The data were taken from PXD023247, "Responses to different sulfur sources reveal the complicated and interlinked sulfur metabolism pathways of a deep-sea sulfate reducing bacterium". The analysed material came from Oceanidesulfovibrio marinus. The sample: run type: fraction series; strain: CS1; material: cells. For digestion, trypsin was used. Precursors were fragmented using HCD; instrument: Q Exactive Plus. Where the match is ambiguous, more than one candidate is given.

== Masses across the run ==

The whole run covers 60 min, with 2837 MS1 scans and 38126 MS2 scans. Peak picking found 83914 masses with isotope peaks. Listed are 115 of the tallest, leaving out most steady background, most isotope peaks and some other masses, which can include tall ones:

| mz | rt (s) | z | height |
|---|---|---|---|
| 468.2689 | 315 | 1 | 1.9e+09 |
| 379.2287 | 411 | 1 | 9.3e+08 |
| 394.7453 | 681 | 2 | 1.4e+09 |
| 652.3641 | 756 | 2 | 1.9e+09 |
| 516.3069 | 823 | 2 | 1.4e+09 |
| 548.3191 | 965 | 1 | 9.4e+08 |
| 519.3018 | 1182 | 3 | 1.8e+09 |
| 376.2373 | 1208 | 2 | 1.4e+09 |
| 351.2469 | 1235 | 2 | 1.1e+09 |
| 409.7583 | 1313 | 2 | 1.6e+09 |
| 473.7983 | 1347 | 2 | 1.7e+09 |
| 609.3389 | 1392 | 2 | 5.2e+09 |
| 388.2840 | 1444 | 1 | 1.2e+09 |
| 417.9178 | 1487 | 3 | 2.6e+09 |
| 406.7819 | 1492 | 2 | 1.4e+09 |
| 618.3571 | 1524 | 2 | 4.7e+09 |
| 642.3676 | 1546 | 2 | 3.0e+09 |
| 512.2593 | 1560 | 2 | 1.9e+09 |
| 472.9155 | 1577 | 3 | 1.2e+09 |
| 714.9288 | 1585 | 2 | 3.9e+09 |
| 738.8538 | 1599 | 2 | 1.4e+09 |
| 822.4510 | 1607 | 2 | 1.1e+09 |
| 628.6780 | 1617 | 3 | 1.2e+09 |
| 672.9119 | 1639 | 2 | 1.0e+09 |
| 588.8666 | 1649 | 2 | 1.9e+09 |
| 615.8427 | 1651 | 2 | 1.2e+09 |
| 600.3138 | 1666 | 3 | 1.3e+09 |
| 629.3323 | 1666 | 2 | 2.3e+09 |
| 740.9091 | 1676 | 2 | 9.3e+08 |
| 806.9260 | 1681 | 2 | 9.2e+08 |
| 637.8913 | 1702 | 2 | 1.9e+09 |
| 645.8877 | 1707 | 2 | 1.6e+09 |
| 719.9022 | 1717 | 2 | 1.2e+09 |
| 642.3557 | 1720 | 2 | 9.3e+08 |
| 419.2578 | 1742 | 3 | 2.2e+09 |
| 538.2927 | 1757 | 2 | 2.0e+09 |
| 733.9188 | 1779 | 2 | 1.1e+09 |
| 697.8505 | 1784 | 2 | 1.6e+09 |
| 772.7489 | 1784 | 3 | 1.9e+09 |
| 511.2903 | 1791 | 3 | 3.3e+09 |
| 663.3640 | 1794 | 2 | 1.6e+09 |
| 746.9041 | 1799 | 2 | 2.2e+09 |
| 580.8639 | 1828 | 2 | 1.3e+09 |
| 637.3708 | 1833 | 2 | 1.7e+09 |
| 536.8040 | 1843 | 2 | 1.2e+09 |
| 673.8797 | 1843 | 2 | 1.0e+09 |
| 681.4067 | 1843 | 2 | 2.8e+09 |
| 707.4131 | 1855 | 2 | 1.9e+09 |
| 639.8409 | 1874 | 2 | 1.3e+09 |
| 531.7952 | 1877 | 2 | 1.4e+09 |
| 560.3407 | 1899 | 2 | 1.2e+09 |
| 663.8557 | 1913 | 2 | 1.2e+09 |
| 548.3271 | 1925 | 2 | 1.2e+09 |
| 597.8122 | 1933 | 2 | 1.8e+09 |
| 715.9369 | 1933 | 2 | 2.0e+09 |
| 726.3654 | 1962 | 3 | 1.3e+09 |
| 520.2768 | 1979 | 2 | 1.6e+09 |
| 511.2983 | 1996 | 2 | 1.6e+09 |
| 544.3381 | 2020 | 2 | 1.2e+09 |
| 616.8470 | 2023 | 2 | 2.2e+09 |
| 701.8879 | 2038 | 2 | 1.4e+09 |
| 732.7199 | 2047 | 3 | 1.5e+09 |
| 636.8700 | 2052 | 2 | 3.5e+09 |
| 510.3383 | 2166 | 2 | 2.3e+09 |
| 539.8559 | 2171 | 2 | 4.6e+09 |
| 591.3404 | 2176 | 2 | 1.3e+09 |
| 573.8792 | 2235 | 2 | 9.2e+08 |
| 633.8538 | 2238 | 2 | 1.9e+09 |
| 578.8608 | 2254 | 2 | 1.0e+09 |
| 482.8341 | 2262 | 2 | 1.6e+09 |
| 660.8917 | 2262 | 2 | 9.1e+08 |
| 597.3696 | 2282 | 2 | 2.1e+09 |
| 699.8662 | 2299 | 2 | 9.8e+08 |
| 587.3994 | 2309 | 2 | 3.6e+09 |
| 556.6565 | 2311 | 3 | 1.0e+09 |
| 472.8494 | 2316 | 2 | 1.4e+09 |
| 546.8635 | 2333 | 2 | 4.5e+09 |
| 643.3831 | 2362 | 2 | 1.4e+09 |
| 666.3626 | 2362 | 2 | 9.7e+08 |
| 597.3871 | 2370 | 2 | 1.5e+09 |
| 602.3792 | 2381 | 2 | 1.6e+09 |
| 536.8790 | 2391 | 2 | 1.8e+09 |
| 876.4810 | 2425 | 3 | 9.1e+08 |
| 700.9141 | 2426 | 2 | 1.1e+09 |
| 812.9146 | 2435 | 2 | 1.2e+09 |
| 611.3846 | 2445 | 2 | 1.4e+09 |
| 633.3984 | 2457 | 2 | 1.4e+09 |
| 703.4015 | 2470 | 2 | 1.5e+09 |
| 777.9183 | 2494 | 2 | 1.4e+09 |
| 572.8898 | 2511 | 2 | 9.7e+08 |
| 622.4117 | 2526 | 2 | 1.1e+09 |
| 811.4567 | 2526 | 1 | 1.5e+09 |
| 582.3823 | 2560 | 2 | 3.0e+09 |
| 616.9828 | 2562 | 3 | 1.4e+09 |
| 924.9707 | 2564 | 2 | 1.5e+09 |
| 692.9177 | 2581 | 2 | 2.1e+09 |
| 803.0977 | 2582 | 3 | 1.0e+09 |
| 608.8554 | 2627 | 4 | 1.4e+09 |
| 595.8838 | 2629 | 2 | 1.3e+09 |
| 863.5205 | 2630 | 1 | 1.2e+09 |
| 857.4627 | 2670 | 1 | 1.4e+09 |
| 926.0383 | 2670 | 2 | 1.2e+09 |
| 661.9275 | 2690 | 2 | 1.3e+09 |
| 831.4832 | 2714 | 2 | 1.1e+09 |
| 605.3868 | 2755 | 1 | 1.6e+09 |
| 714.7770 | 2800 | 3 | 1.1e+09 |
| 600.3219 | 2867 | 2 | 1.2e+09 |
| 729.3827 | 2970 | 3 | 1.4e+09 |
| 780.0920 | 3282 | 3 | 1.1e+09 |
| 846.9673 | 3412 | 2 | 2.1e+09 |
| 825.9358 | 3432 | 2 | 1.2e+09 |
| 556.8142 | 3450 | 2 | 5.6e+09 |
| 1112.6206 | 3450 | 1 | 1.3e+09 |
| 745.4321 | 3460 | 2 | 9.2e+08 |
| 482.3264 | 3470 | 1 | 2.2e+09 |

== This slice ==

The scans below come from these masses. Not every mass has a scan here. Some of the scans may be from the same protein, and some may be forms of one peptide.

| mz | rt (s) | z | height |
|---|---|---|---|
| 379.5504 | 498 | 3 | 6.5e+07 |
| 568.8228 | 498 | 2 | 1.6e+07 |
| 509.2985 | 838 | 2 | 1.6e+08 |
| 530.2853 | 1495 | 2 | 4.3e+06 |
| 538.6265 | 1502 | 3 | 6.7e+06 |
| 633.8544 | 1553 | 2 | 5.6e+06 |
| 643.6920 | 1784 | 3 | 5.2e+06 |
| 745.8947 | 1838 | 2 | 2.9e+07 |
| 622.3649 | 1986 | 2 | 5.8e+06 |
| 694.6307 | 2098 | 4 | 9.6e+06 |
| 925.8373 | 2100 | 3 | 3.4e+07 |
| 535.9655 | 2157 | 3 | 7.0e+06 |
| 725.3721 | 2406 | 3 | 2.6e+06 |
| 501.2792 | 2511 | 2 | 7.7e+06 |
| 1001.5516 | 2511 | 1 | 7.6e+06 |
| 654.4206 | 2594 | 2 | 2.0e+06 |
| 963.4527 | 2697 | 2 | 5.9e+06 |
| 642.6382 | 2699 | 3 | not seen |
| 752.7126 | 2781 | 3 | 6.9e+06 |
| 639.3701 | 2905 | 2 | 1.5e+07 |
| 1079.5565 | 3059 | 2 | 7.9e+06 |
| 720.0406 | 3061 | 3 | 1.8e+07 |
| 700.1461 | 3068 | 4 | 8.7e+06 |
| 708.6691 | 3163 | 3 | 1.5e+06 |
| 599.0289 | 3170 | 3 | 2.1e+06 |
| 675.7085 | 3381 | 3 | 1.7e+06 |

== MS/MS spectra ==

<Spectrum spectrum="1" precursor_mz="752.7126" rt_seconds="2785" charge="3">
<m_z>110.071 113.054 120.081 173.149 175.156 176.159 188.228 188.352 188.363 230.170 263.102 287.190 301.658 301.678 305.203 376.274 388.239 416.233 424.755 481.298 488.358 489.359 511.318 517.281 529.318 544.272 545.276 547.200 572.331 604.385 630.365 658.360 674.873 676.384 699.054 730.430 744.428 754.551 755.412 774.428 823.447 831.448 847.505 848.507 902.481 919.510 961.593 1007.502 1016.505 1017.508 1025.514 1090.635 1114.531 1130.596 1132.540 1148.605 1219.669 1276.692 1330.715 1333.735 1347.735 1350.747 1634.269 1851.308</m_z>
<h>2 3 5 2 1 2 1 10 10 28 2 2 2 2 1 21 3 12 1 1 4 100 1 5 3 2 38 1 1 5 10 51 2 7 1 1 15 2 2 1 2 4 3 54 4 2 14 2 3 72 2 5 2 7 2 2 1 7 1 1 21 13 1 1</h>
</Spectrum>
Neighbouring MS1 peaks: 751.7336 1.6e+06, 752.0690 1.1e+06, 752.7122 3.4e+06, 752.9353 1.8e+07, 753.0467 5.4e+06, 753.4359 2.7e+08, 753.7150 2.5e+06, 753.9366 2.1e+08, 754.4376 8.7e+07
Possible sequences:
  [TMT6plex]-GEIFFDSVDGEGTTFHIR [99%]
Assignments: y_9 (1017.508) | intact tag (230.170) | b_2 (416.233) | b_4 (676.384) | immonium F (120.081) | y_7 (831.448) | b_3 (529.318) | a_2 (388.239) | y_10 (1132.540) | b_1 (287.190) | b_7 (1025.514) | immonium H (110.071) | b_7-H2O (1007.502) | y_10-H2O (1114.531) | b_5 (823.447) | y_6 (774.428) | y_4 (572.331)
Probably mixed in: [TMT6plex]-GEELPFDLK[TMT6plex] (2+, m/z 753.44): y_1 (376.274) | y_2 (489.359) | b_3 (545.276) | y_3 (604.385) | b_4 (658.360) | b_5 (755.412) | y_5 (848.507) | b_6 (902.481) | y_6 (961.593) | y_7 (1090.635) | b_8 (1130.596) | y_8 (1219.669)

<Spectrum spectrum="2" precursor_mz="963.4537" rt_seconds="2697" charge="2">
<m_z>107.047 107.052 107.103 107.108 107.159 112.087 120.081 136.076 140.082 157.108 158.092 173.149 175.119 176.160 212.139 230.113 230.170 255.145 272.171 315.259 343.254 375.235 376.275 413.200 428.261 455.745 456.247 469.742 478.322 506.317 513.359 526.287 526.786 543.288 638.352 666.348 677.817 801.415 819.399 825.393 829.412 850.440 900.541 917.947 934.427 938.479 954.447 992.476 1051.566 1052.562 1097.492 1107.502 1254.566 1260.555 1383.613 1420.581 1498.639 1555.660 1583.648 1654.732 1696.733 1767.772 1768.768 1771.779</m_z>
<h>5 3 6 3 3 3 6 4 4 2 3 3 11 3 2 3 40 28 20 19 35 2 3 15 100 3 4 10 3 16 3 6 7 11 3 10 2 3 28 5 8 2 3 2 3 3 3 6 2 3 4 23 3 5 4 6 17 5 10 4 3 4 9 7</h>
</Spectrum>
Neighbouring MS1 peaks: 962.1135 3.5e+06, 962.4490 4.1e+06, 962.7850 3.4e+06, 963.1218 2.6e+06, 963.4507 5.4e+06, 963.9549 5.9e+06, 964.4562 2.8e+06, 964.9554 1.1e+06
Possible sequences:
  [TMT6plex]-LYC[Carbamidomethyl]YYDFEDGVPR [99%]
Assignments: y_4 (428.261) | intact tag (230.170) | b_1 (343.254) | y_7 (819.399) | y_2-NH3 (255.145) | b_6 (1107.502) | y_2 (272.171) | a_1 (315.259) | b_9 (1498.639) | b_2 (506.317) | y_5 (543.288) | y_1 (175.119) | y_12 (1583.648) | b_3 (666.348) | b_4 (829.412) | b_5 (992.476) | y_11 (1420.581) | immonium F (120.081) | b_10 (1555.660) | y_10 (1260.555) | y_9 (1097.492) | b_11 (1654.732) | b_8 (1383.613) | immonium Y (136.076) | y_8 (934.427) | a_2 (478.322) | immonium R-NH3 (112.087) | a_3 (638.352) | prec-H2O++ (954.447) | y_1-NH3 (158.092) | a_4 (801.415) | b_7 (1254.566) | y_1-H2O (157.108)

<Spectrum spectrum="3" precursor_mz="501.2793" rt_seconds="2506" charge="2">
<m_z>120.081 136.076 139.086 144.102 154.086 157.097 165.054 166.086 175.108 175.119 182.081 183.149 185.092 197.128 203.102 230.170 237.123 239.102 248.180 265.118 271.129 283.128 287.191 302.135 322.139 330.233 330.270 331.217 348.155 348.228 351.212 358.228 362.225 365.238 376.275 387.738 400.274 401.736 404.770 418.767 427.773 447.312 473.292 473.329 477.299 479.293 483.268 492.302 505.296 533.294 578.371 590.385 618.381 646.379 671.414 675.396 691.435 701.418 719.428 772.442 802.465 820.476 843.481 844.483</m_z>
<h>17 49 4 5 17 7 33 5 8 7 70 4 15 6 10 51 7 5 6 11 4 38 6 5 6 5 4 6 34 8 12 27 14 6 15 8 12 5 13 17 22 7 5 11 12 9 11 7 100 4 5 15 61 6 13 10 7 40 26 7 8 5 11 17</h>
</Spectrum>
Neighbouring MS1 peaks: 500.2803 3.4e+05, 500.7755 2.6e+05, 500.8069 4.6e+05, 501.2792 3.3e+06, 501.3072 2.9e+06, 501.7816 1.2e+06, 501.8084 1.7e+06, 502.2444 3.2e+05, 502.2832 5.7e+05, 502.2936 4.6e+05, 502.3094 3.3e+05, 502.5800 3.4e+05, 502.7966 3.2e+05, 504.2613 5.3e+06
Possible sequences:
  [TMT6plex]-GAFLTTY [99%]
Assignments: b_3 (505.296) | y_1 (182.081) | b_4 (618.381) | intact tag (230.170) | immonium Y (136.076) | b_5-H2O (701.418) | y_2 (283.128) | b_2 (358.228) | b_5 (719.428) | immonium F (120.081) | a_4 (590.385) | internal-TT-H2O (185.092) | a_3 (477.299) | y_2-H2O (265.118) | internal-TT (203.102) | internal-TT-CO (175.108) | b_6-H2O (802.465) | a_5 (691.435) | b_1 (287.191) | b_6 (820.476) | a_2 (330.233)

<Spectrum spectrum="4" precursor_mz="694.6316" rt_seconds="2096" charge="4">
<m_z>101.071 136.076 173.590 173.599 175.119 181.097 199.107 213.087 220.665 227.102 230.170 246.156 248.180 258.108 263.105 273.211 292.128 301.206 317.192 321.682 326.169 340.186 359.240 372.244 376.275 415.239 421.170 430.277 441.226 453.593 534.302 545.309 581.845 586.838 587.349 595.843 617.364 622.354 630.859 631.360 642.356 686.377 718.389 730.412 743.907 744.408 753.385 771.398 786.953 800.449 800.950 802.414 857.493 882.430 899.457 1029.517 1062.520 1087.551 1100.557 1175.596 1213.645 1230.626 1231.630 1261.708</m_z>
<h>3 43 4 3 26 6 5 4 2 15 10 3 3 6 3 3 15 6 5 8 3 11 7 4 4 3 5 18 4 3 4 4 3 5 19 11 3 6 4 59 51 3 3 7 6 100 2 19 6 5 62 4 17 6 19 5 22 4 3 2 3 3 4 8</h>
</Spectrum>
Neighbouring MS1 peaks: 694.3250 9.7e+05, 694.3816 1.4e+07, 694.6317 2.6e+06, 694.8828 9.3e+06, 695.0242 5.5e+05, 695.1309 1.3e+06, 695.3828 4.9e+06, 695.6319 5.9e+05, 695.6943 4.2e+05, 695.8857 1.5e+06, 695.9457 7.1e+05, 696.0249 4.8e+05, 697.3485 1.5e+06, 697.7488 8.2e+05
Possible sequences:
  [TMT6plex]-K[TMT6plex]TGQESTAPELIYQEPDLAAR [99%]
Assignments: b_10++ (744.408) | b_11++ (800.950) | b_8++ (631.360) | y_6 (642.356) | immonium Y (136.076) | y_1 (175.119) | y_9 (1062.520) | y_7 (771.398) | y_8 (899.457) | y_4 (430.277) | b_12++ (857.493) | internal-YQ (292.128) | internal-PE (227.102) | b_7++ (595.843) | internal-PEL (340.186) | intact tag (230.170) | y_6++ (321.682) | b_8 (1261.708) | b_8-H2O++ (622.354) | internal-QE (258.108) | y_8-NH3 (882.430) | b_7-H2O++ (586.838) | y_3 (317.192) | internal-YQE (421.170) | internal-PE-CO (199.107) | y_5 (545.309) | internal-PD (213.087) | y_8-H2O++ (441.226) | y_2 (246.156) | internal-PDL (326.169) | immonium Q (101.071) | y_7-H2O (753.385) | y_10 (1175.596)

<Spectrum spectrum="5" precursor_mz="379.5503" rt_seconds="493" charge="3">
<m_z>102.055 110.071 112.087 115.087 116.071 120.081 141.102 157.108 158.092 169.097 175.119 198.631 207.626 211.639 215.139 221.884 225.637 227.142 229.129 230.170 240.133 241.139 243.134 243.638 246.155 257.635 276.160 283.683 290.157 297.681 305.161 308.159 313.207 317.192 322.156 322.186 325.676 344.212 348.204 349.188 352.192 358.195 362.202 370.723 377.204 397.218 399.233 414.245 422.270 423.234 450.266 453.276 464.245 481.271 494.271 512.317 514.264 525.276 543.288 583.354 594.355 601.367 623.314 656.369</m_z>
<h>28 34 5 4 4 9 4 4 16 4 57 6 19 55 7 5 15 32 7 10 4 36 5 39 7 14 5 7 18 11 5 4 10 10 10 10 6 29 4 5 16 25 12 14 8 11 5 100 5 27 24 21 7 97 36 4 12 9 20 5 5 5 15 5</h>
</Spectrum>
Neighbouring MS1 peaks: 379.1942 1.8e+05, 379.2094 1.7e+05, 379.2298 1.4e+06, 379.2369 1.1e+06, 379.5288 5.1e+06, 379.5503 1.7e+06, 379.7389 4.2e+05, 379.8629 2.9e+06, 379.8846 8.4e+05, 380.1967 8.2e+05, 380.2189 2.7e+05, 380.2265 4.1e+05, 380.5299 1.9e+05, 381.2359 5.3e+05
Possible sequences:
  [TMT6plex]-NHLEPAAR [99%]
Assignments: y_4 (414.245) | b_2 (481.271) | y_1 (175.119) | b_2++ (241.139) | immonium H (110.071) | b_1 (344.212) | immonium E (102.055) | a_2 (453.276) | y_5 (543.288) | y_4++ (207.626) | y_1-NH3 (158.092) | b_4++ (362.202) | b_3++ (297.681) | y_7++ (397.218) | y_3 (317.192) | intact tag (230.170) | y_5-H2O (525.276) | b_2-NH3 (464.245) | y_2 (246.155) | internal-LE-CO (215.139) | y_2-NH3 (229.129) | internal-LE (243.134) | b_3 (594.355) | y_6 (656.369) | immonium R-NH3 (112.087) | internal-PA (169.097) | internal-PAA (240.133) | y_1-H2O (157.108) | internal-PA-CO (141.102)

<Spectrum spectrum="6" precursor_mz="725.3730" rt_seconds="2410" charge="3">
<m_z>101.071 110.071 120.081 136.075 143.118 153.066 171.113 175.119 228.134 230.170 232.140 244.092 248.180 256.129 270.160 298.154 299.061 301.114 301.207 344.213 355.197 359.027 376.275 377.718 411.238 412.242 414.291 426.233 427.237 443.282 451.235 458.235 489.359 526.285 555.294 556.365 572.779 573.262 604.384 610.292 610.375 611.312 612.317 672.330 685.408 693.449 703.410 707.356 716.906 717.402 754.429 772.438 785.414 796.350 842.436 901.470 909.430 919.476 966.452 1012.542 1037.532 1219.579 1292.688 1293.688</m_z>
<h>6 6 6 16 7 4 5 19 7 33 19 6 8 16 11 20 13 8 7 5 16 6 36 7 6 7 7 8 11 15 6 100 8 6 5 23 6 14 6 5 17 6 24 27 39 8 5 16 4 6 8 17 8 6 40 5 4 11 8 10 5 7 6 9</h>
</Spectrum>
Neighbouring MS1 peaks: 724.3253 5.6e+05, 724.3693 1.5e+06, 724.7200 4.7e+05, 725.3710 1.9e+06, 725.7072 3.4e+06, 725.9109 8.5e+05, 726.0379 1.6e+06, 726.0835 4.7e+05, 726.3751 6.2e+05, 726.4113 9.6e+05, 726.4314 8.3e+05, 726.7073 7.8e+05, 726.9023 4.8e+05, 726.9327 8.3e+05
Possible sequences:
  [TMT6plex]-NVLESM[Oxidation]QDGLGIVDPEGR [99%]
Assignments: y_4 (458.235) | y_8 (842.436) | b_4 (685.408) | intact tag (230.170) | y_6 (672.330) | b_3 (556.365) | y_2 (232.140) | y_1 (175.119) | b_5 (772.438) | b_2 (443.282) | y_5 (573.262) | b_6 (919.476) | y_10 (1012.542) | y_7 (785.414) | b_5-H2O (754.429) | internal-QDG (301.114) | b_9 (1219.579) | internal-GL-CO (143.118) | internal-GLG (228.134) | internal-QD (244.092) | immonium Q (101.071) | b_1 (344.213) | b_6-H2O (901.470) | internal-GL (171.113)

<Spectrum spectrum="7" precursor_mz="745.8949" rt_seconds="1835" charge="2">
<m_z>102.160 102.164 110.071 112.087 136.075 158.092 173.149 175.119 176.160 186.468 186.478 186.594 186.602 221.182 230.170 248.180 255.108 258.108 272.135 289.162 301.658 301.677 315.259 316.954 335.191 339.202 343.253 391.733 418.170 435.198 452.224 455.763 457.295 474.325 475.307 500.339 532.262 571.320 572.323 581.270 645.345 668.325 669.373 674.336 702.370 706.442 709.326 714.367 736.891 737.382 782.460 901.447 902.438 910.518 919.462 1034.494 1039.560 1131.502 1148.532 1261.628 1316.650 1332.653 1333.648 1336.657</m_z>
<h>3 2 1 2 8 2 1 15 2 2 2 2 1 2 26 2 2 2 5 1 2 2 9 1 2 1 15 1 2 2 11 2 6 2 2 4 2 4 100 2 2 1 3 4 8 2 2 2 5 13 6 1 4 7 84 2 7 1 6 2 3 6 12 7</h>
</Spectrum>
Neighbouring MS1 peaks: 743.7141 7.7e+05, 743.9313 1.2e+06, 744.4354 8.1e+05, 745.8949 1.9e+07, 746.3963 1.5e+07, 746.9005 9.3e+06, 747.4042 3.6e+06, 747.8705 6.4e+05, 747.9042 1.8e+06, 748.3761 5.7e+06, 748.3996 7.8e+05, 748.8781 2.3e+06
Possible sequences:
  [TMT6plex]-INDPLQEYNR [99%]
Assignments: b_3 (572.323) | y_7 (919.462) | intact tag (230.170) | b_1 (343.253) | y_1 (175.119) | prec-NH3++ (737.382) | y_3 (452.224) | a_1 (315.259) | immonium Y (136.075) | b_7 (1039.560) | b_6 (910.518) | b_5 (782.460) | y_9 (1148.532) | b_2 (457.295) | prec-H2O++ (736.891) | y_2-NH3 (272.135) | y_7-NH3 (902.438) | b_4 (669.373) | y_8 (1034.494) | y_3-NH3 (435.198) | y_4 (581.270) | immonium R-NH3 (112.087) | y_1-NH3 (158.092) | y_5 (709.326) | internal-QE (258.108) | y_2 (289.162) | y_9-NH3 (1131.502) | internal-PLQ (339.202) | y_7-H2O (901.447)

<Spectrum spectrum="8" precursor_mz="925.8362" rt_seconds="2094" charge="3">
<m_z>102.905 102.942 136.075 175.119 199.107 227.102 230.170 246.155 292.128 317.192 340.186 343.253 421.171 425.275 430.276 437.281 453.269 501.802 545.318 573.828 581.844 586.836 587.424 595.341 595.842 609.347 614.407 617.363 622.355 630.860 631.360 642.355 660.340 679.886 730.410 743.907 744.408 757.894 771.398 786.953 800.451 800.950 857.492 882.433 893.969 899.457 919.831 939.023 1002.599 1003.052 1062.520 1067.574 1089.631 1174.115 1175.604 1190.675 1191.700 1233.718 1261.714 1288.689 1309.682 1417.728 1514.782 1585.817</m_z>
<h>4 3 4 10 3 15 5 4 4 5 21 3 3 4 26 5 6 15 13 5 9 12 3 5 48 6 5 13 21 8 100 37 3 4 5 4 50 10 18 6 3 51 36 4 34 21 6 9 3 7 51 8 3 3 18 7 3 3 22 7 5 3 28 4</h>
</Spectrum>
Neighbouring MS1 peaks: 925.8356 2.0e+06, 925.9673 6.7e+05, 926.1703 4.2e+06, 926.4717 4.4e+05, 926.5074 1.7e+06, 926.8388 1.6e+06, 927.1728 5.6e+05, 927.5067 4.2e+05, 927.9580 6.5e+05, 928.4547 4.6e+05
The same neutral mass as scan 4, in a different charge state and at about the same time. The peaks in common include scan 4's y_2, y_3, y_4, y_6, y_7, y_8, y_9 and y_10.
Possible sequences:
  [TMT6plex]-K[TMT6plex]TGQESTAPELIYQEPDLAAR [99%]
Assignments: b_8++ (631.360) | b_11++ (800.950) | y_9 (1062.520) | b_10++ (744.408) | b_7++ (595.842) | y_6 (642.355) | b_12++ (857.492) | y_13 (1514.782) | y_4 (430.276) | b_8 (1261.714) | b_8-H2O++ (622.355) | internal-PEL (340.186) | y_8 (899.457) | y_10 (1175.604) | y_7 (771.398) | b_5++ (501.802) | internal-PE (227.102) | b_6++ (545.318) | b_7-H2O++ (586.836) | y_1 (175.119) | y_13++ (757.894) | b_13++ (939.023) | b_15++ (1067.574) | b_7 (1190.675) | y_11 (1288.689) | b_14++ (1003.052) | prec-H2O+++ (919.831) | internal-PELI (453.269) | intact tag (230.170) | y_3 (317.192) | b_4++ (437.281) | immonium Y (136.075) | internal-YQ (292.128) | y_8-NH3 (882.433) | y_2 (246.155) | y_14 (1585.817) | b_9++ (679.886) | a_8 (1233.718) | y_12 (1417.728) | internal-YQE (421.171) | internal-PE-CO (199.107) | b_1 (587.424) | b_5 (1002.599) | b_6 (1089.631)

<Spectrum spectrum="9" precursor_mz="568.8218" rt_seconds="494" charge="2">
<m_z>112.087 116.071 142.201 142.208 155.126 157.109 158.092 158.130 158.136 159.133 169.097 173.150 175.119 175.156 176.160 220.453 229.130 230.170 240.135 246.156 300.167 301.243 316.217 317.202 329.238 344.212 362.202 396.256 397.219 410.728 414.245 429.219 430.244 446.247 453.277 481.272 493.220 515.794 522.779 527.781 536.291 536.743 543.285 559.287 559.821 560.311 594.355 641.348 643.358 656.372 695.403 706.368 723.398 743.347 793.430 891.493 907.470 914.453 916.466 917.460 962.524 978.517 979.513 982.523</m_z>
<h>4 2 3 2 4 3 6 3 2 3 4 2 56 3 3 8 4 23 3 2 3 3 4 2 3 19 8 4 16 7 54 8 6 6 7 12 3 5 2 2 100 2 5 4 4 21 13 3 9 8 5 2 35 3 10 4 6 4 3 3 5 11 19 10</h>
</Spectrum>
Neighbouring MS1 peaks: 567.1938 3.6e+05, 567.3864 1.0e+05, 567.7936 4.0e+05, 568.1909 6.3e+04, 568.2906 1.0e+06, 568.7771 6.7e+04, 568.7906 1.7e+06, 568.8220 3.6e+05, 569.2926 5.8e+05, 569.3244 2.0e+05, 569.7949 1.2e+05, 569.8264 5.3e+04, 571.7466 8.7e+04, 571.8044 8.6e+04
The same neutral mass as scan 5, at another charge and at about the same time. Shared peaks include that scan's b_3, b_4++, y_1, y_2, y_4, y_5, y_6 and y_7++.
Possible sequences:
  [TMT6plex]-NHLEPAAR [99%]
Assignments: y_1 (175.119) | y_4 (414.245) | b_4 (723.398) | intact tag (230.170) | prec-NH3++ (560.311) | b_1 (344.212) | y_7++ (397.219) | b_3 (594.355) | b_2 (481.272) | y_7 (793.430) | b_4++ (362.202) | y_6 (656.372) | b_5++ (410.728) | a_2 (453.277) | y_1-NH3 (158.092) | b_6++ (446.247) | b_7 (962.524) | a_4 (695.403) | y_5 (543.285) | prec-H2O++ (559.821) | immonium R-NH3 (112.087) | a_1 (316.217) | internal-PA (169.097) | y_2-NH3 (229.130) | b_6 (891.493) | internal-PAA (240.135) | y_1-H2O (157.109) | y_3-NH3 (300.167) | b_4-NH3 (706.368) | y_2 (246.156)

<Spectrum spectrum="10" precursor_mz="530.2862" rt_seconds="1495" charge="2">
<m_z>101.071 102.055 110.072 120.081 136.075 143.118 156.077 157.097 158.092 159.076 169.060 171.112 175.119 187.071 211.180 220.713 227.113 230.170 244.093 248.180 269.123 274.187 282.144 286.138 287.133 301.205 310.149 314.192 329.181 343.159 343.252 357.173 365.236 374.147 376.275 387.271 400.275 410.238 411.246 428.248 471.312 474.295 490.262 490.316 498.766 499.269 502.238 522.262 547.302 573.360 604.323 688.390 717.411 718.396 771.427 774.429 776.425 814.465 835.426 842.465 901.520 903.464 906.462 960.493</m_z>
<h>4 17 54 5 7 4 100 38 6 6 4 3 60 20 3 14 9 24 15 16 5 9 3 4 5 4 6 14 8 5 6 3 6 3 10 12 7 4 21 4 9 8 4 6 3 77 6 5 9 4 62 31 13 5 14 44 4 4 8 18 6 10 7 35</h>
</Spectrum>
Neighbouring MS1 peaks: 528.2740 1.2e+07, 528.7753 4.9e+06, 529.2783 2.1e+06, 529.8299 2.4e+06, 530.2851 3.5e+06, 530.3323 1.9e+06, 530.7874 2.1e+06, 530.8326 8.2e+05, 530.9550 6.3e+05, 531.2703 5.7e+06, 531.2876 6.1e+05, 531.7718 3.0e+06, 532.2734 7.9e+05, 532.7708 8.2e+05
Possible sequences:
  VGEGLGC[Carbamidomethyl]IVR [99%]
Assignments: y_5 (604.323) | y_1 (175.119) | y_7 (774.429) | b_2 (157.097) | y_9 (960.493) | immonium E (102.055) | internal-GEG (244.093) | y_6 (717.411) | y_3 (387.271) | y_8 (903.464) | y_4 (547.302) | y_2 (274.187) | y_1-NH3 (158.092) | b_4 (343.159) | b_3 (286.138)

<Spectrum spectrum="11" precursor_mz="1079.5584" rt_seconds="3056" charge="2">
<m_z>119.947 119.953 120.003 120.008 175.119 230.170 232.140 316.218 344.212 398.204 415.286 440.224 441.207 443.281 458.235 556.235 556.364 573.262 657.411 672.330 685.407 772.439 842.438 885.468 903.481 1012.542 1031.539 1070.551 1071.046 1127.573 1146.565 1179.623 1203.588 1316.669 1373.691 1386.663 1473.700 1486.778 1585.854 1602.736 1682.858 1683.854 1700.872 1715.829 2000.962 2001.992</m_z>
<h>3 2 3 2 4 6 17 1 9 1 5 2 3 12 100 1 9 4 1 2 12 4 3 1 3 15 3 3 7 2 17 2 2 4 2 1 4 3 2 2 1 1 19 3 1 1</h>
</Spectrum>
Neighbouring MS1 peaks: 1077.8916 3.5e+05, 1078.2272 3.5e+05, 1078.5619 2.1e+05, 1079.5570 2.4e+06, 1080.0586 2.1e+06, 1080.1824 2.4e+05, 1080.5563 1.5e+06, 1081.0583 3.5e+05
Against scan 6, the neutral mass is about 15.99 Da lighter. Shared peaks include that scan's b_5, y_1, y_2, y_4, y_5, y_6, y_8 and y_10. Moved by the same mass: that scan's b_6 to 903.481, b_9 to 1203.588.
Possible sequences:
  [TMT6plex]-NVLESMQDGLGIVDPEGR [99%]
Assignments: y_4 (458.235) | b_14 (1700.872) | y_2 (232.140) | b_8 (1146.565) | y_10 (1012.542) | b_2 (443.281) | b_4 (685.407) | b_1 (344.212) | b_3 (556.364) | prec-NH3++ (1071.046) | intact tag (230.170) | a_2 (415.286) | b_10 (1316.669) | b_5 (772.439) | y_14 (1473.700) | y_1 (175.119) | y_5 (573.262) | y_8 (842.438) | b_12 (1486.778) | prec-H2O++ (1070.551) | y_4-NH3 (441.207) | b_6 (903.481) | b_7 (1031.539) | y_16 (1715.829) | y_4-H2O (440.224) | y_15 (1602.736) | y_6 (672.330) | b_9 (1203.588) | b_11 (1373.691) | y_11 (1127.573) | b_13 (1585.854) | b_14-NH3 (1683.854) | y_5-NH3 (556.235) | a_1 (316.218) | a_4 (657.411) | b_14-H2O (1682.858) | b_6-H2O (885.468) | y_13 (1386.663)

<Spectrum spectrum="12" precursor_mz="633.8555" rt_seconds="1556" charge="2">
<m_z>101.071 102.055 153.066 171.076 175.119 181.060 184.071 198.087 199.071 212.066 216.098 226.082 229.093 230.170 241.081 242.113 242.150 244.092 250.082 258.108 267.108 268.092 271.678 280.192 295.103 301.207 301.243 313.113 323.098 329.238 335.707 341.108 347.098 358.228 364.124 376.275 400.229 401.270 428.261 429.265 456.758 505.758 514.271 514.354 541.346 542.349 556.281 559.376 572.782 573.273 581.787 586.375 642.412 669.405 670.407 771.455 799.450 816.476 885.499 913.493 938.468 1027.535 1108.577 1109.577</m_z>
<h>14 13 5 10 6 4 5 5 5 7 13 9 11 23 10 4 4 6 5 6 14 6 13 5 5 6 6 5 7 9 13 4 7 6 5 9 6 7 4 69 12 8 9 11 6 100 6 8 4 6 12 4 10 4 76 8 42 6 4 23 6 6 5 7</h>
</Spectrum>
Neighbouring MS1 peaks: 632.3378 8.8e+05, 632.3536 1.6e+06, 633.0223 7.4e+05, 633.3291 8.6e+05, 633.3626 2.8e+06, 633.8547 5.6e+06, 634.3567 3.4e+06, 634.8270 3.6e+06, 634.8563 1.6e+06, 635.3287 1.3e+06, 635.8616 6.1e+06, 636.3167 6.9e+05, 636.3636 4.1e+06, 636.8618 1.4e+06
Possible sequences:
  [TMT6plex]-VTGVFSGQSR [40%]
Assignments: intact tag (230.170) | immonium Q (101.071) | b_1 (329.238) | y_1 (175.119) | y_9 (938.468) | a_1 (301.243) | b_4 (586.375)

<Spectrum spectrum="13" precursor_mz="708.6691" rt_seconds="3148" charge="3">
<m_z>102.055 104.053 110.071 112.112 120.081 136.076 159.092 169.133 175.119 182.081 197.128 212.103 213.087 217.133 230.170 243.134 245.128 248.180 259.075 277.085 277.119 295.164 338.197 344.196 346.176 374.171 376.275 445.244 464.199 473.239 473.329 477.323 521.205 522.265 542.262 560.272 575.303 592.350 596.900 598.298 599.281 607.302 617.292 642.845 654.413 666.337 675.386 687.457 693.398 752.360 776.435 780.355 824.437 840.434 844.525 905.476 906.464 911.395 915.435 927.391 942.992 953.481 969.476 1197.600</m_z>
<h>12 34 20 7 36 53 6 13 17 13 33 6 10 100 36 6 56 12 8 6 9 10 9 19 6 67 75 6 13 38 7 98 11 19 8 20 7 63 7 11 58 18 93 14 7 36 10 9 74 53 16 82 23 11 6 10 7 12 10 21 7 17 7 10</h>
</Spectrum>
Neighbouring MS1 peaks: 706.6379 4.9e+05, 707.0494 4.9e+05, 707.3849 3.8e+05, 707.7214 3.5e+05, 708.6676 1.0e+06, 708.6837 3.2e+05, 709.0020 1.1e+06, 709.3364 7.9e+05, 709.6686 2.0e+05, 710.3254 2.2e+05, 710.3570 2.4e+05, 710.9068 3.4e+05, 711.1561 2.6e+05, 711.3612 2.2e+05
Possible sequences: not identified

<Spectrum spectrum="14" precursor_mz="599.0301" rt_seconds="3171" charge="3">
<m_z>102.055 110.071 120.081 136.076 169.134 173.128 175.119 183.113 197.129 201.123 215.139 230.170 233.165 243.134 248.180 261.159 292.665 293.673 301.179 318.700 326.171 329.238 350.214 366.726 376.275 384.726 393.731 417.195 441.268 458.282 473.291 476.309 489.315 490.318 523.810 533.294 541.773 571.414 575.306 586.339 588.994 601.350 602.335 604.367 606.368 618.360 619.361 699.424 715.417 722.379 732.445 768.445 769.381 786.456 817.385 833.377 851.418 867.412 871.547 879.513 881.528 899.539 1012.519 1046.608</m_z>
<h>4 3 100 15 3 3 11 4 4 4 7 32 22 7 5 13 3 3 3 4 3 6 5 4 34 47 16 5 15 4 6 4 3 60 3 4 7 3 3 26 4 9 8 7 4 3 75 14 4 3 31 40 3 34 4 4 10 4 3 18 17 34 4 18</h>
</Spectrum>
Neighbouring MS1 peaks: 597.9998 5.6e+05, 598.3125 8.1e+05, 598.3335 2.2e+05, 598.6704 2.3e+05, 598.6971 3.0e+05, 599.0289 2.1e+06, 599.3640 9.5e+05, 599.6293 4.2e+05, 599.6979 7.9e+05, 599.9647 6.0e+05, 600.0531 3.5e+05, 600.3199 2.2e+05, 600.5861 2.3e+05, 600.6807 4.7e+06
Possible sequences: not identified

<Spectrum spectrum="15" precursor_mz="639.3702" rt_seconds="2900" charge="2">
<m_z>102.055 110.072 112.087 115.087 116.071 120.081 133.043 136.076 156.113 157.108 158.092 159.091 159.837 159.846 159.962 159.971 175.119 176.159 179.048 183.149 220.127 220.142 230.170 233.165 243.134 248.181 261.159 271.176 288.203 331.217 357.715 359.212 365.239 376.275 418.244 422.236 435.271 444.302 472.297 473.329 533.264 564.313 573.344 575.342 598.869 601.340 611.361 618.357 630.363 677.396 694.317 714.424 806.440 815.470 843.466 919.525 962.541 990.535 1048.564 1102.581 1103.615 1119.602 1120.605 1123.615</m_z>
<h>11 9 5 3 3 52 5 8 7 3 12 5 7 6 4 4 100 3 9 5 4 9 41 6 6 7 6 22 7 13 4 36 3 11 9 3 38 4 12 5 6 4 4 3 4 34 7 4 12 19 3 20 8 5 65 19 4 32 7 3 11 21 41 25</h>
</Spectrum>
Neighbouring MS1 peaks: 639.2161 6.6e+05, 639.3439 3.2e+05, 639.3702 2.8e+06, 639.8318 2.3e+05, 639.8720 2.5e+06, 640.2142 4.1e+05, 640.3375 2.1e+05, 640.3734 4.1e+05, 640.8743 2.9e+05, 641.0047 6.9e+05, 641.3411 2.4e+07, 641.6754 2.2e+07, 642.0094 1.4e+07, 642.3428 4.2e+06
Possible sequences:
  [TMT6plex]-EIELEFLR [99%]
Assignments: y_1 (175.119) | b_5 (843.466) | immonium F (120.081) | intact tag (230.170) | y_3 (435.271) | b_1 (359.212) | b_3 (601.340) | b_6 (990.535) | y_2-NH3 (271.176) | b_4 (714.424) | y_5 (677.396) | y_7 (919.525) | a_1 (331.217) | y_1-NH3 (158.092) | b_2 (472.297) | prec-H2O++ (630.363) | b_7 (1103.615) | immonium E (102.055) | y_3-NH3 (418.244) | y_6 (806.440) | y_2 (288.203) | internal-FL-CO (233.165) | internal-FL (261.159) | internal-IE (243.134) | immonium R-NH3 (112.087) | a_5 (815.470) | a_2 (444.302) | a_3 (573.344) | y_4 (564.313) | a_6 (962.541) | y_1-H2O (157.108)

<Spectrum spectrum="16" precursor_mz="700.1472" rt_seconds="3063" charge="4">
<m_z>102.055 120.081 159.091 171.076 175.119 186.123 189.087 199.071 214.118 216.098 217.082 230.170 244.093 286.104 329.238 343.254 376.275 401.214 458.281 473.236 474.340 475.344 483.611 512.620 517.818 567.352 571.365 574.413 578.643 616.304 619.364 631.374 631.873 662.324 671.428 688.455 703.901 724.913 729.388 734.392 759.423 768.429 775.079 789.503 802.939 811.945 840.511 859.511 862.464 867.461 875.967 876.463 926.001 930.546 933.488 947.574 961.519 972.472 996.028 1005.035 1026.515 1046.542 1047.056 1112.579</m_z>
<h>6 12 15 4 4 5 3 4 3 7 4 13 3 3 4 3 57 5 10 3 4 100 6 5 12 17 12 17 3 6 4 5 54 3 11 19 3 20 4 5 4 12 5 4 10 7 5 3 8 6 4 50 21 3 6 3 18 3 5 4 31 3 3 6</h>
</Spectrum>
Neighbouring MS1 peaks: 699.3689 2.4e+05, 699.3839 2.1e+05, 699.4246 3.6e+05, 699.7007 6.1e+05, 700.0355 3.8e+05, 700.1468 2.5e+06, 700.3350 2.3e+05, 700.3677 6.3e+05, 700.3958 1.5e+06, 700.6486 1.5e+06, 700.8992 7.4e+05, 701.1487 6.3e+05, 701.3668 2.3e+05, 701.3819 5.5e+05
Possible sequences: unassigned

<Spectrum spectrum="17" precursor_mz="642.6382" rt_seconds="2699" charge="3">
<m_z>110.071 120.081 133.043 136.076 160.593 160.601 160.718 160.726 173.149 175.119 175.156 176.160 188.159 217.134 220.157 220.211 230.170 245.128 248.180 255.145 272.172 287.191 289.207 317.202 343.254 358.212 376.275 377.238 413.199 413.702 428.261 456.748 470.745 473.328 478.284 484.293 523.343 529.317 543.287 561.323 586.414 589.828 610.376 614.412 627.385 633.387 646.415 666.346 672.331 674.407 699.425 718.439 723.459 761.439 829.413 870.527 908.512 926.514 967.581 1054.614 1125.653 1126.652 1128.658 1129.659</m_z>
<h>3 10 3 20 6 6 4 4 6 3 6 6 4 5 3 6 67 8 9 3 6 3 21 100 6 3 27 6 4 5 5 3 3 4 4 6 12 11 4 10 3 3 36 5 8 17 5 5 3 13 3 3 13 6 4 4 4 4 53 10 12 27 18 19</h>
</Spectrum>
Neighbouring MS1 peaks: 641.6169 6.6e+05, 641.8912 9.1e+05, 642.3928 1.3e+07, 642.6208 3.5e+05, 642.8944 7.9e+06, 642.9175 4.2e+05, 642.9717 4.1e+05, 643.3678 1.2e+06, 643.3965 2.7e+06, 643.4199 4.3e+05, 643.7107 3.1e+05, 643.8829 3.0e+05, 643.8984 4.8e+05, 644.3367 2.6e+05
The same neutral mass as scan 2, in a different charge state and at about the same time. Recurring here: scan 2's b_1, b_3, b_4, y_1, y_2, y_4 and y_5.
Possible sequences:
  [TMT6plex]-LYC[Carbamidomethyl]YYDFEDGVPR [90%]
Assignments: intact tag (230.170) | immonium Y (136.076) | immonium F (120.081) | b_1 (343.254) | y_2 (272.172) | y_4 (428.261) | b_3 (666.346) | y_5 (543.287) | b_4 (829.413) | y_1 (175.119) | immonium C(cam) (133.043) | y_6 (672.331) | y_2-NH3 (255.145)
Probably mixed in: [TMT6plex]-SPFISFK[TMT6plex] (2+, m/z 642.39): y_1 (376.275) | y_2 (523.343) | b_3 (561.323) | y_3 (610.376) | b_4 (674.407) | y_4 (723.459) | b_5 (761.439) | y_5 (870.527) | b_6 (908.512) | y_6 (967.581)

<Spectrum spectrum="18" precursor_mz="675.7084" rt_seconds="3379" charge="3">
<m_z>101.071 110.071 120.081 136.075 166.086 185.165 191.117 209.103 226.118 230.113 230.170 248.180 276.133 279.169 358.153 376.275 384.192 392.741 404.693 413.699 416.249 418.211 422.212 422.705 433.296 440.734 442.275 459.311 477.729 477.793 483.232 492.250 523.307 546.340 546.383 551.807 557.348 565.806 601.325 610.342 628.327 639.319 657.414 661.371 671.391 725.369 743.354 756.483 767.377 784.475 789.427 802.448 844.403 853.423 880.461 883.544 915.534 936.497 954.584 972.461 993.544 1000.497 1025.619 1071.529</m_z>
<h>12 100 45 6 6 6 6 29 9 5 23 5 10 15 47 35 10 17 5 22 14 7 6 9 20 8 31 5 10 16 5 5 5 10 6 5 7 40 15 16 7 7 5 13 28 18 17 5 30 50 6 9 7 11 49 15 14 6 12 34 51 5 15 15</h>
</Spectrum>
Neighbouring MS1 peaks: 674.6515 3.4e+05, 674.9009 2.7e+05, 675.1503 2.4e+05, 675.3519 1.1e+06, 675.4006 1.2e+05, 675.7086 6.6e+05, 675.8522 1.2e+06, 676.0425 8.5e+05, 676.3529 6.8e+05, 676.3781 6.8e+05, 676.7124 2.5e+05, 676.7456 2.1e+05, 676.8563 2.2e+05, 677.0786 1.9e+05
Possible sequences:
  [TMT6plex]-LVDNLVAAFQDSM[Oxidation]K[TMT6plex] [99%]
Assignments: b_5 (784.475) | immonium F (120.081) | y_1 (376.275) | b_4 (671.391) | intact tag (230.170) | y_4 (725.369) | y_3 (610.342) | b_6 (883.544) | y_7 (1071.529) | b_8 (1025.619) | y_4-CH4SO (661.371) | immonium Q (101.071) | b_7 (954.584) | y_5 (853.423) | y_3-CH4SO (546.340) | b_3 (557.348) | y_5-H2O++ (418.211) | y_5-CH4SO (789.427) | y_6-CH4SO (936.497) | y_2-CH4SO (459.311) | y_6 (1000.497) | a_5 (756.483) | y_2 (523.307)

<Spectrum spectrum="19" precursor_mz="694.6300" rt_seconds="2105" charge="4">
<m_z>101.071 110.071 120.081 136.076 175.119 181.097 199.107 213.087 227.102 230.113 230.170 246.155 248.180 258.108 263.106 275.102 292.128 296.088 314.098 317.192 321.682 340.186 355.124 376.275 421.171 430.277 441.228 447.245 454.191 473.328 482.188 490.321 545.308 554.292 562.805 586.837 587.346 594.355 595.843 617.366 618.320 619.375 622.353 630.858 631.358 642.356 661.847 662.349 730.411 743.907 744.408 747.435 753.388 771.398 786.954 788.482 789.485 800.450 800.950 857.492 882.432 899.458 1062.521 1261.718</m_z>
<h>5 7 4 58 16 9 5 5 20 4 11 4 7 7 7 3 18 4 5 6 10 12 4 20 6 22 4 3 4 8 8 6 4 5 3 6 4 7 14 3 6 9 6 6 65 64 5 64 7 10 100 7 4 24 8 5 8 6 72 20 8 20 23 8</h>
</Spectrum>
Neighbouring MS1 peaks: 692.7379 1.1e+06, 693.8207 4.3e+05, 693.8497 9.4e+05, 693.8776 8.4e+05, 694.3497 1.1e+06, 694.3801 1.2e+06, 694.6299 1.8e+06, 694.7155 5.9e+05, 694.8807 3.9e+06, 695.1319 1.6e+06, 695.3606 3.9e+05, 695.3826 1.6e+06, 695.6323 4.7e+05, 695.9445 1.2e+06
The same neutral mass as scan 8, in a different charge state and at about the same time. The peaks in common include that scan's y_1, y_2, y_3, y_4, y_6, y_7, y_8 and y_9.
Possible sequences:
  [TMT6plex]-K[TMT6plex]TGQESTAPELIYQEPDLAAR [99%]
Assignments: b_10++ (744.408) | b_11++ (800.950) | b_8++ (631.358) | y_6 (642.356) | immonium Y (136.076) | y_7 (771.398) | y_9 (1062.521) | y_4 (430.277) | y_8 (899.458) | internal-PE (227.102) | b_12++ (857.492) | internal-YQ (292.128) | y_1 (175.119) | b_7++ (595.843) | internal-PEL (340.186) | intact tag (230.170) | y_6++ (321.682) | b_8 (1261.718) | y_8-NH3 (882.432) | internal-QE (258.108) | b_8-H2O++ (622.353) | internal-YQE (421.171) | y_3 (317.192) | b_7-H2O++ (586.837) | immonium Q (101.071) | internal-PE-CO (199.107) | internal-PD (213.087) | y_5 (545.308) | y_2 (246.155) | y_7-H2O (753.388) | y_8-H2O++ (441.228) | internal-QE-CO (230.113)

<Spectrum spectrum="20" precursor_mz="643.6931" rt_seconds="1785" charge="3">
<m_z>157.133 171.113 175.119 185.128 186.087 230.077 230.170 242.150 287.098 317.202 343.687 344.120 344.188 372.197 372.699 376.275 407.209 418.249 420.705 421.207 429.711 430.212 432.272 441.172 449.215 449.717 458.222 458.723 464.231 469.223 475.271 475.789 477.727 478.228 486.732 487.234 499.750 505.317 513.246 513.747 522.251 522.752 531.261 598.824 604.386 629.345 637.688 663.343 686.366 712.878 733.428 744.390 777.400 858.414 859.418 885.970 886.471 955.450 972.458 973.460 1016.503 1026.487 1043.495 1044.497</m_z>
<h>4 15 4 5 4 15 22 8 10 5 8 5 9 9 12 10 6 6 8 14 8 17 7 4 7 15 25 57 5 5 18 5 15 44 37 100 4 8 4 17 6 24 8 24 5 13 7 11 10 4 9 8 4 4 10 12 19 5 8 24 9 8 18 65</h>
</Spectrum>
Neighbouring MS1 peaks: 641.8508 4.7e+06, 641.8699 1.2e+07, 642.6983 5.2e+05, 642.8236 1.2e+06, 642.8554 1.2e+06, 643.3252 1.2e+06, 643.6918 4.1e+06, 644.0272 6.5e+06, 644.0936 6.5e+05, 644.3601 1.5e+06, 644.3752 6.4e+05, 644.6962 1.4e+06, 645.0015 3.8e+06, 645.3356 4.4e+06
Possible sequences:
  [TMT6plex]-FK[TMT6plex]ESMDEVEK[TMT6plex] [90%]
Assignments: b_6++ (598.824) | intact tag (230.170) | b_7++ (663.343) | y_1 (376.275) | y_4 (733.428) | y_2 (505.317) | prec-H2O+++ (637.688) | b_3++ (432.272) | y_3 (604.386) | b_4++ (475.789) | b_8++ (712.878) | b_9++ (777.400)

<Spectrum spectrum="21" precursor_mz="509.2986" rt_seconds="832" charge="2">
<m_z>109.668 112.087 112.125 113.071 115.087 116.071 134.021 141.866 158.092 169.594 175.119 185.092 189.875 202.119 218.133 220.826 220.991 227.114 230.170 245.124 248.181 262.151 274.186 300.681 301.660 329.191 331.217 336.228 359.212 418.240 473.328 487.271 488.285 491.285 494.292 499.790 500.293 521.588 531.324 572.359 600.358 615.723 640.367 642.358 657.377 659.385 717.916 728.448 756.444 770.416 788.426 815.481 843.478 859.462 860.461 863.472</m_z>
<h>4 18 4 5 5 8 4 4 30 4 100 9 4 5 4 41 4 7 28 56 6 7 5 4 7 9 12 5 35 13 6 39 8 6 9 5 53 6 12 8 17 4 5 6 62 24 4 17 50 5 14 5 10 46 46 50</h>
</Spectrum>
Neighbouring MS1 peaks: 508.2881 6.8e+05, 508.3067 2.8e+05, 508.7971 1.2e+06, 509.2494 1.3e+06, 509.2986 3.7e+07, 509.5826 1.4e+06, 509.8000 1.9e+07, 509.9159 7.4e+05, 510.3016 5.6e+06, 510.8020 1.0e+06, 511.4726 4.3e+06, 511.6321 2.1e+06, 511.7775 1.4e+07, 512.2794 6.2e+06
Possible sequences:
  [TMT6plex]-EQIGVSR [99%]
Assignments: y_1 (175.119) | b_4 (657.377) | y_2-NH3 (245.124) | prec-H2O++ (500.293) | b_5 (756.444) | b_2 (487.271) | b_1 (359.212) | y_1-NH3 (158.092) | intact tag (230.170) | y_6 (659.385) | immonium R-NH3 (112.087) | b_3 (600.358) | a_5 (728.448) | y_4 (418.240) | y_5 (531.324) | a_1 (331.217) | b_6 (843.478) | a_3 (572.359) | y_2 (262.151) | y_6-NH3 (642.358) | a_6 (815.481)

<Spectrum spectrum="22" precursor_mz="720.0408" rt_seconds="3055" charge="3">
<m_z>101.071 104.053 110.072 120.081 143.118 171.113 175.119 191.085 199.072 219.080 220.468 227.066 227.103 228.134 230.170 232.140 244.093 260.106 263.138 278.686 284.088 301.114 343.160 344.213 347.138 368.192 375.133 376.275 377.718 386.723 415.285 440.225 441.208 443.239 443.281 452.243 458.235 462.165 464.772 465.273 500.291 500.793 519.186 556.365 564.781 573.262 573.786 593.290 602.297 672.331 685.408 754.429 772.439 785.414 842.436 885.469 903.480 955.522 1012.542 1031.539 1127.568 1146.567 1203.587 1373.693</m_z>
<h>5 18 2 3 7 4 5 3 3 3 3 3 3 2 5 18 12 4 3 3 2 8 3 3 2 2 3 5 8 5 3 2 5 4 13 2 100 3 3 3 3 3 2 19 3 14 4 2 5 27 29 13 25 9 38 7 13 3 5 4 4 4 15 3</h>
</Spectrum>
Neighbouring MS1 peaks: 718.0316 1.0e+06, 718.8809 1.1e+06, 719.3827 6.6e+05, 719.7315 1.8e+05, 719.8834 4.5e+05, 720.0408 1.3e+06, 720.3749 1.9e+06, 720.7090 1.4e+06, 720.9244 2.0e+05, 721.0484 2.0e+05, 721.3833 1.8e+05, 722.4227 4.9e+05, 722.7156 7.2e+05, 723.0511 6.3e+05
Same neutral mass as scan 11, in a different charge state and at about the same time. The peaks in common include scan 11's y_1, y_2, y_4, y_5, y_6, y_8, y_10 and y_11.
Possible sequences:
  [TMT6plex]-NVLESMQDGLGIVDPEGR [99%]
Assignments: y_4 (458.235) | y_8 (842.436) | b_4 (685.408) | y_6 (672.331) | b_5 (772.439) | b_3 (556.365) | y_2 (232.140) | immonium M (104.053) | b_9 (1203.587) | y_5 (573.262) | b_6 (903.480) | b_5-H2O (754.429) | b_2 (443.281) | internal-QD (244.093) | y_7 (785.414) | internal-QDG (301.114) | internal-GL-CO (143.118) | b_6-H2O (885.469) | y_1 (175.119) | intact tag (230.170) | y_10 (1012.542) | immonium Q (101.071) | y_4-NH3 (441.208) | y_11 (1127.568) | b_7 (1031.539) | internal-GL (171.113) | internal-MQ (260.106) | b_8 (1146.567) | internal-MQD (375.133) | internal-SMQD (462.165) | b_1 (344.213) | internal-SM (219.080) | y_9 (955.522) | a_2 (415.285) | b_11 (1373.693) | internal-DGLG (343.160) | internal-SM-CO (191.085) | internal-PE (227.103) | y_4-H2O (440.225) | internal-SMQ (347.138) | internal-GLG (228.134)

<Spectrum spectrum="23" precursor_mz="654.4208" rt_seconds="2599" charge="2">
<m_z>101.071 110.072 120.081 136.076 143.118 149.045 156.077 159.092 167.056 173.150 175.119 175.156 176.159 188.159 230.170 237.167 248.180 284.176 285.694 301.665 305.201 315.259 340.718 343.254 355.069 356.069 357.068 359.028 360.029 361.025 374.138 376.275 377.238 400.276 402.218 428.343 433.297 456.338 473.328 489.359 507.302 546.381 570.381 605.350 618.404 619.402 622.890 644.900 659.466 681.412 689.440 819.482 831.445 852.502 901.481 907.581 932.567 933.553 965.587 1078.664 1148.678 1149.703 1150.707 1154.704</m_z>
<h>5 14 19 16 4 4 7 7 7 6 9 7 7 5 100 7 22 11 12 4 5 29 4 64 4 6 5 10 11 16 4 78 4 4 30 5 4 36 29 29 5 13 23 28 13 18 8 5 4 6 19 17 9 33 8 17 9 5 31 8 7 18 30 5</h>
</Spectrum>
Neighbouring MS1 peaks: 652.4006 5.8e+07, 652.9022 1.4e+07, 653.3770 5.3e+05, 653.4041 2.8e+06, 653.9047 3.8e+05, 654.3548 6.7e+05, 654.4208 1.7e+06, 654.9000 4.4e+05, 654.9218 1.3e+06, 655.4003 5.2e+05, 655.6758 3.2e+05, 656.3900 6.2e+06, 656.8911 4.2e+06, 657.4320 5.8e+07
Possible sequences:
  [TMT6plex]-IIYAELK[TMT6plex] [99%]
Assignments: intact tag (230.170) | y_1 (376.275) | b_1 (343.254) | b_2 (456.338) | y_5 (852.502) | y_6 (965.587) | a_1 (315.259) | y_2 (489.359) | y_4 (689.440) | b_3 (619.402) | b_5 (819.482) | immonium Y (136.076) | y_3 (618.404) | b_6 (932.567) | a_2 (428.343)

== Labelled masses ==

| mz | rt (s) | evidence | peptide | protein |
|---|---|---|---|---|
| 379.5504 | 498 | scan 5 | [TMT6plex]-NHLEPAAR | KAP NTPase domain-containing protein (A0ABX6NCH2) |
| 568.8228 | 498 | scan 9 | [TMT6plex]-NHLEPAAR | KAP NTPase domain-containing protein (A0ABX6NCH2) |
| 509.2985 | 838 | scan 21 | [TMT6plex]-EQIGVSR | Ribonuclease G (A0A6P1ZGU9) |
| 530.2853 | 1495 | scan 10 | VGEGLGC[Carbamidomethyl]IVR | Ribonuclease G (A0A6P1ZGU9) |
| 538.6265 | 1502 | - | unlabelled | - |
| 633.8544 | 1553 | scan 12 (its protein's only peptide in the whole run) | [TMT6plex]-VTGVFSGQSR (only a guess) | DUF429 domain-containing protein (A0ABX6NBA6), if the peptide is right (rests on one peptide) |
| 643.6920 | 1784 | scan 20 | [TMT6plex]-FK[TMT6plex]ESMDEVEK[TMT6plex] | KAP NTPase domain-containing protein (A0ABX6NCH2) |
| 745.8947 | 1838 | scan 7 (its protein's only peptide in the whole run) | [TMT6plex]-INDPLQEYNR | RelA/SpoT domain-containing protein (A0ABX6NEV4) (rests on one peptide) |
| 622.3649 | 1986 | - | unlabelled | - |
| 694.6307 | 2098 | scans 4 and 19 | [TMT6plex]-K[TMT6plex]TGQESTAPELIYQEPDLAAR | Ribonuclease G (A0A6P1ZGU9) |
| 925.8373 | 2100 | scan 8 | [TMT6plex]-K[TMT6plex]TGQESTAPELIYQEPDLAAR | Ribonuclease G (A0A6P1ZGU9) |
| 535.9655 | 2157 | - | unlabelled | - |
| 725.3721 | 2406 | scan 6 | [TMT6plex]-NVLESM[Oxidation]QDGLGIVDPEGR | histidine kinase (A0ABX6NKU0) |
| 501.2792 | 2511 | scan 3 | [TMT6plex]-GAFLTTY | Ribonuclease G (A0A6P1ZGU9) |
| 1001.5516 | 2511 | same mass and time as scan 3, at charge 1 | [TMT6plex]-GAFLTTY | Ribonuclease G (A0A6P1ZGU9) |
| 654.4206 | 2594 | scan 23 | [TMT6plex]-IIYAELK[TMT6plex] | KAP NTPase domain-containing protein (A0ABX6NCH2) |
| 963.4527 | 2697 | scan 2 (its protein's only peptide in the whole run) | [TMT6plex]-LYC[Carbamidomethyl]YYDFEDGVPR | Flavodoxin family protein (A0ABX6NME1) (rests on one peptide) |
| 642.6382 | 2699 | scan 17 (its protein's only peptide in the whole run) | [TMT6plex]-LYC[Carbamidomethyl]YYDFEDGVPR | Flavodoxin family protein (A0ABX6NME1) (rests on one peptide) |
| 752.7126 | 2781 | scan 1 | [TMT6plex]-GEIFFDSVDGEGTTFHIR | histidine kinase (A0ABX6NKU0) |
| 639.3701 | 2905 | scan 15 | [TMT6plex]-EIELEFLR | histidine kinase (A0ABX6NKU0) |
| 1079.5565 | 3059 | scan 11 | [TMT6plex]-NVLESMQDGLGIVDPEGR | histidine kinase (A0ABX6NKU0) |
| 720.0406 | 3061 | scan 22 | [TMT6plex]-NVLESMQDGLGIVDPEGR | histidine kinase (A0ABX6NKU0) |
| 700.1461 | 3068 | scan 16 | unlabelled | - |
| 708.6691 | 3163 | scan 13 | unlabelled | - |
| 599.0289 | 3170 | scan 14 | unlabelled | - |
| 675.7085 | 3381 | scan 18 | [TMT6plex]-LVDNLVAAFQDSM[Oxidation]K[TMT6plex] | KAP NTPase domain-containing protein (A0ABX6NCH2) |

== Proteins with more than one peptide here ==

- Scans 1, 6, 11, 15 and 22: 3 peptides of histidine kinase (E8L03_15870, A0ABX6NKU0). These scans cover residues 202-219, 953-960 and 1128-1145 of its 1154 residues.
- Scans 3, 4, 8, 10, 19 and 21: 4 peptides of Ribonuclease G (DQK91_10125, A0A6P1ZGU9). These scans cover residues 123-129, 144-150, 170-179 and 206-226 of its 487 residues.
- Scans 5, 9, 18, 20 and 23: 4 peptides of KAP NTPase domain-containing protein (E8L03_04875, A0ABX6NCH2). These scans cover residues 38-45, 241-247, 415-428 and 460-469 of its 600 residues.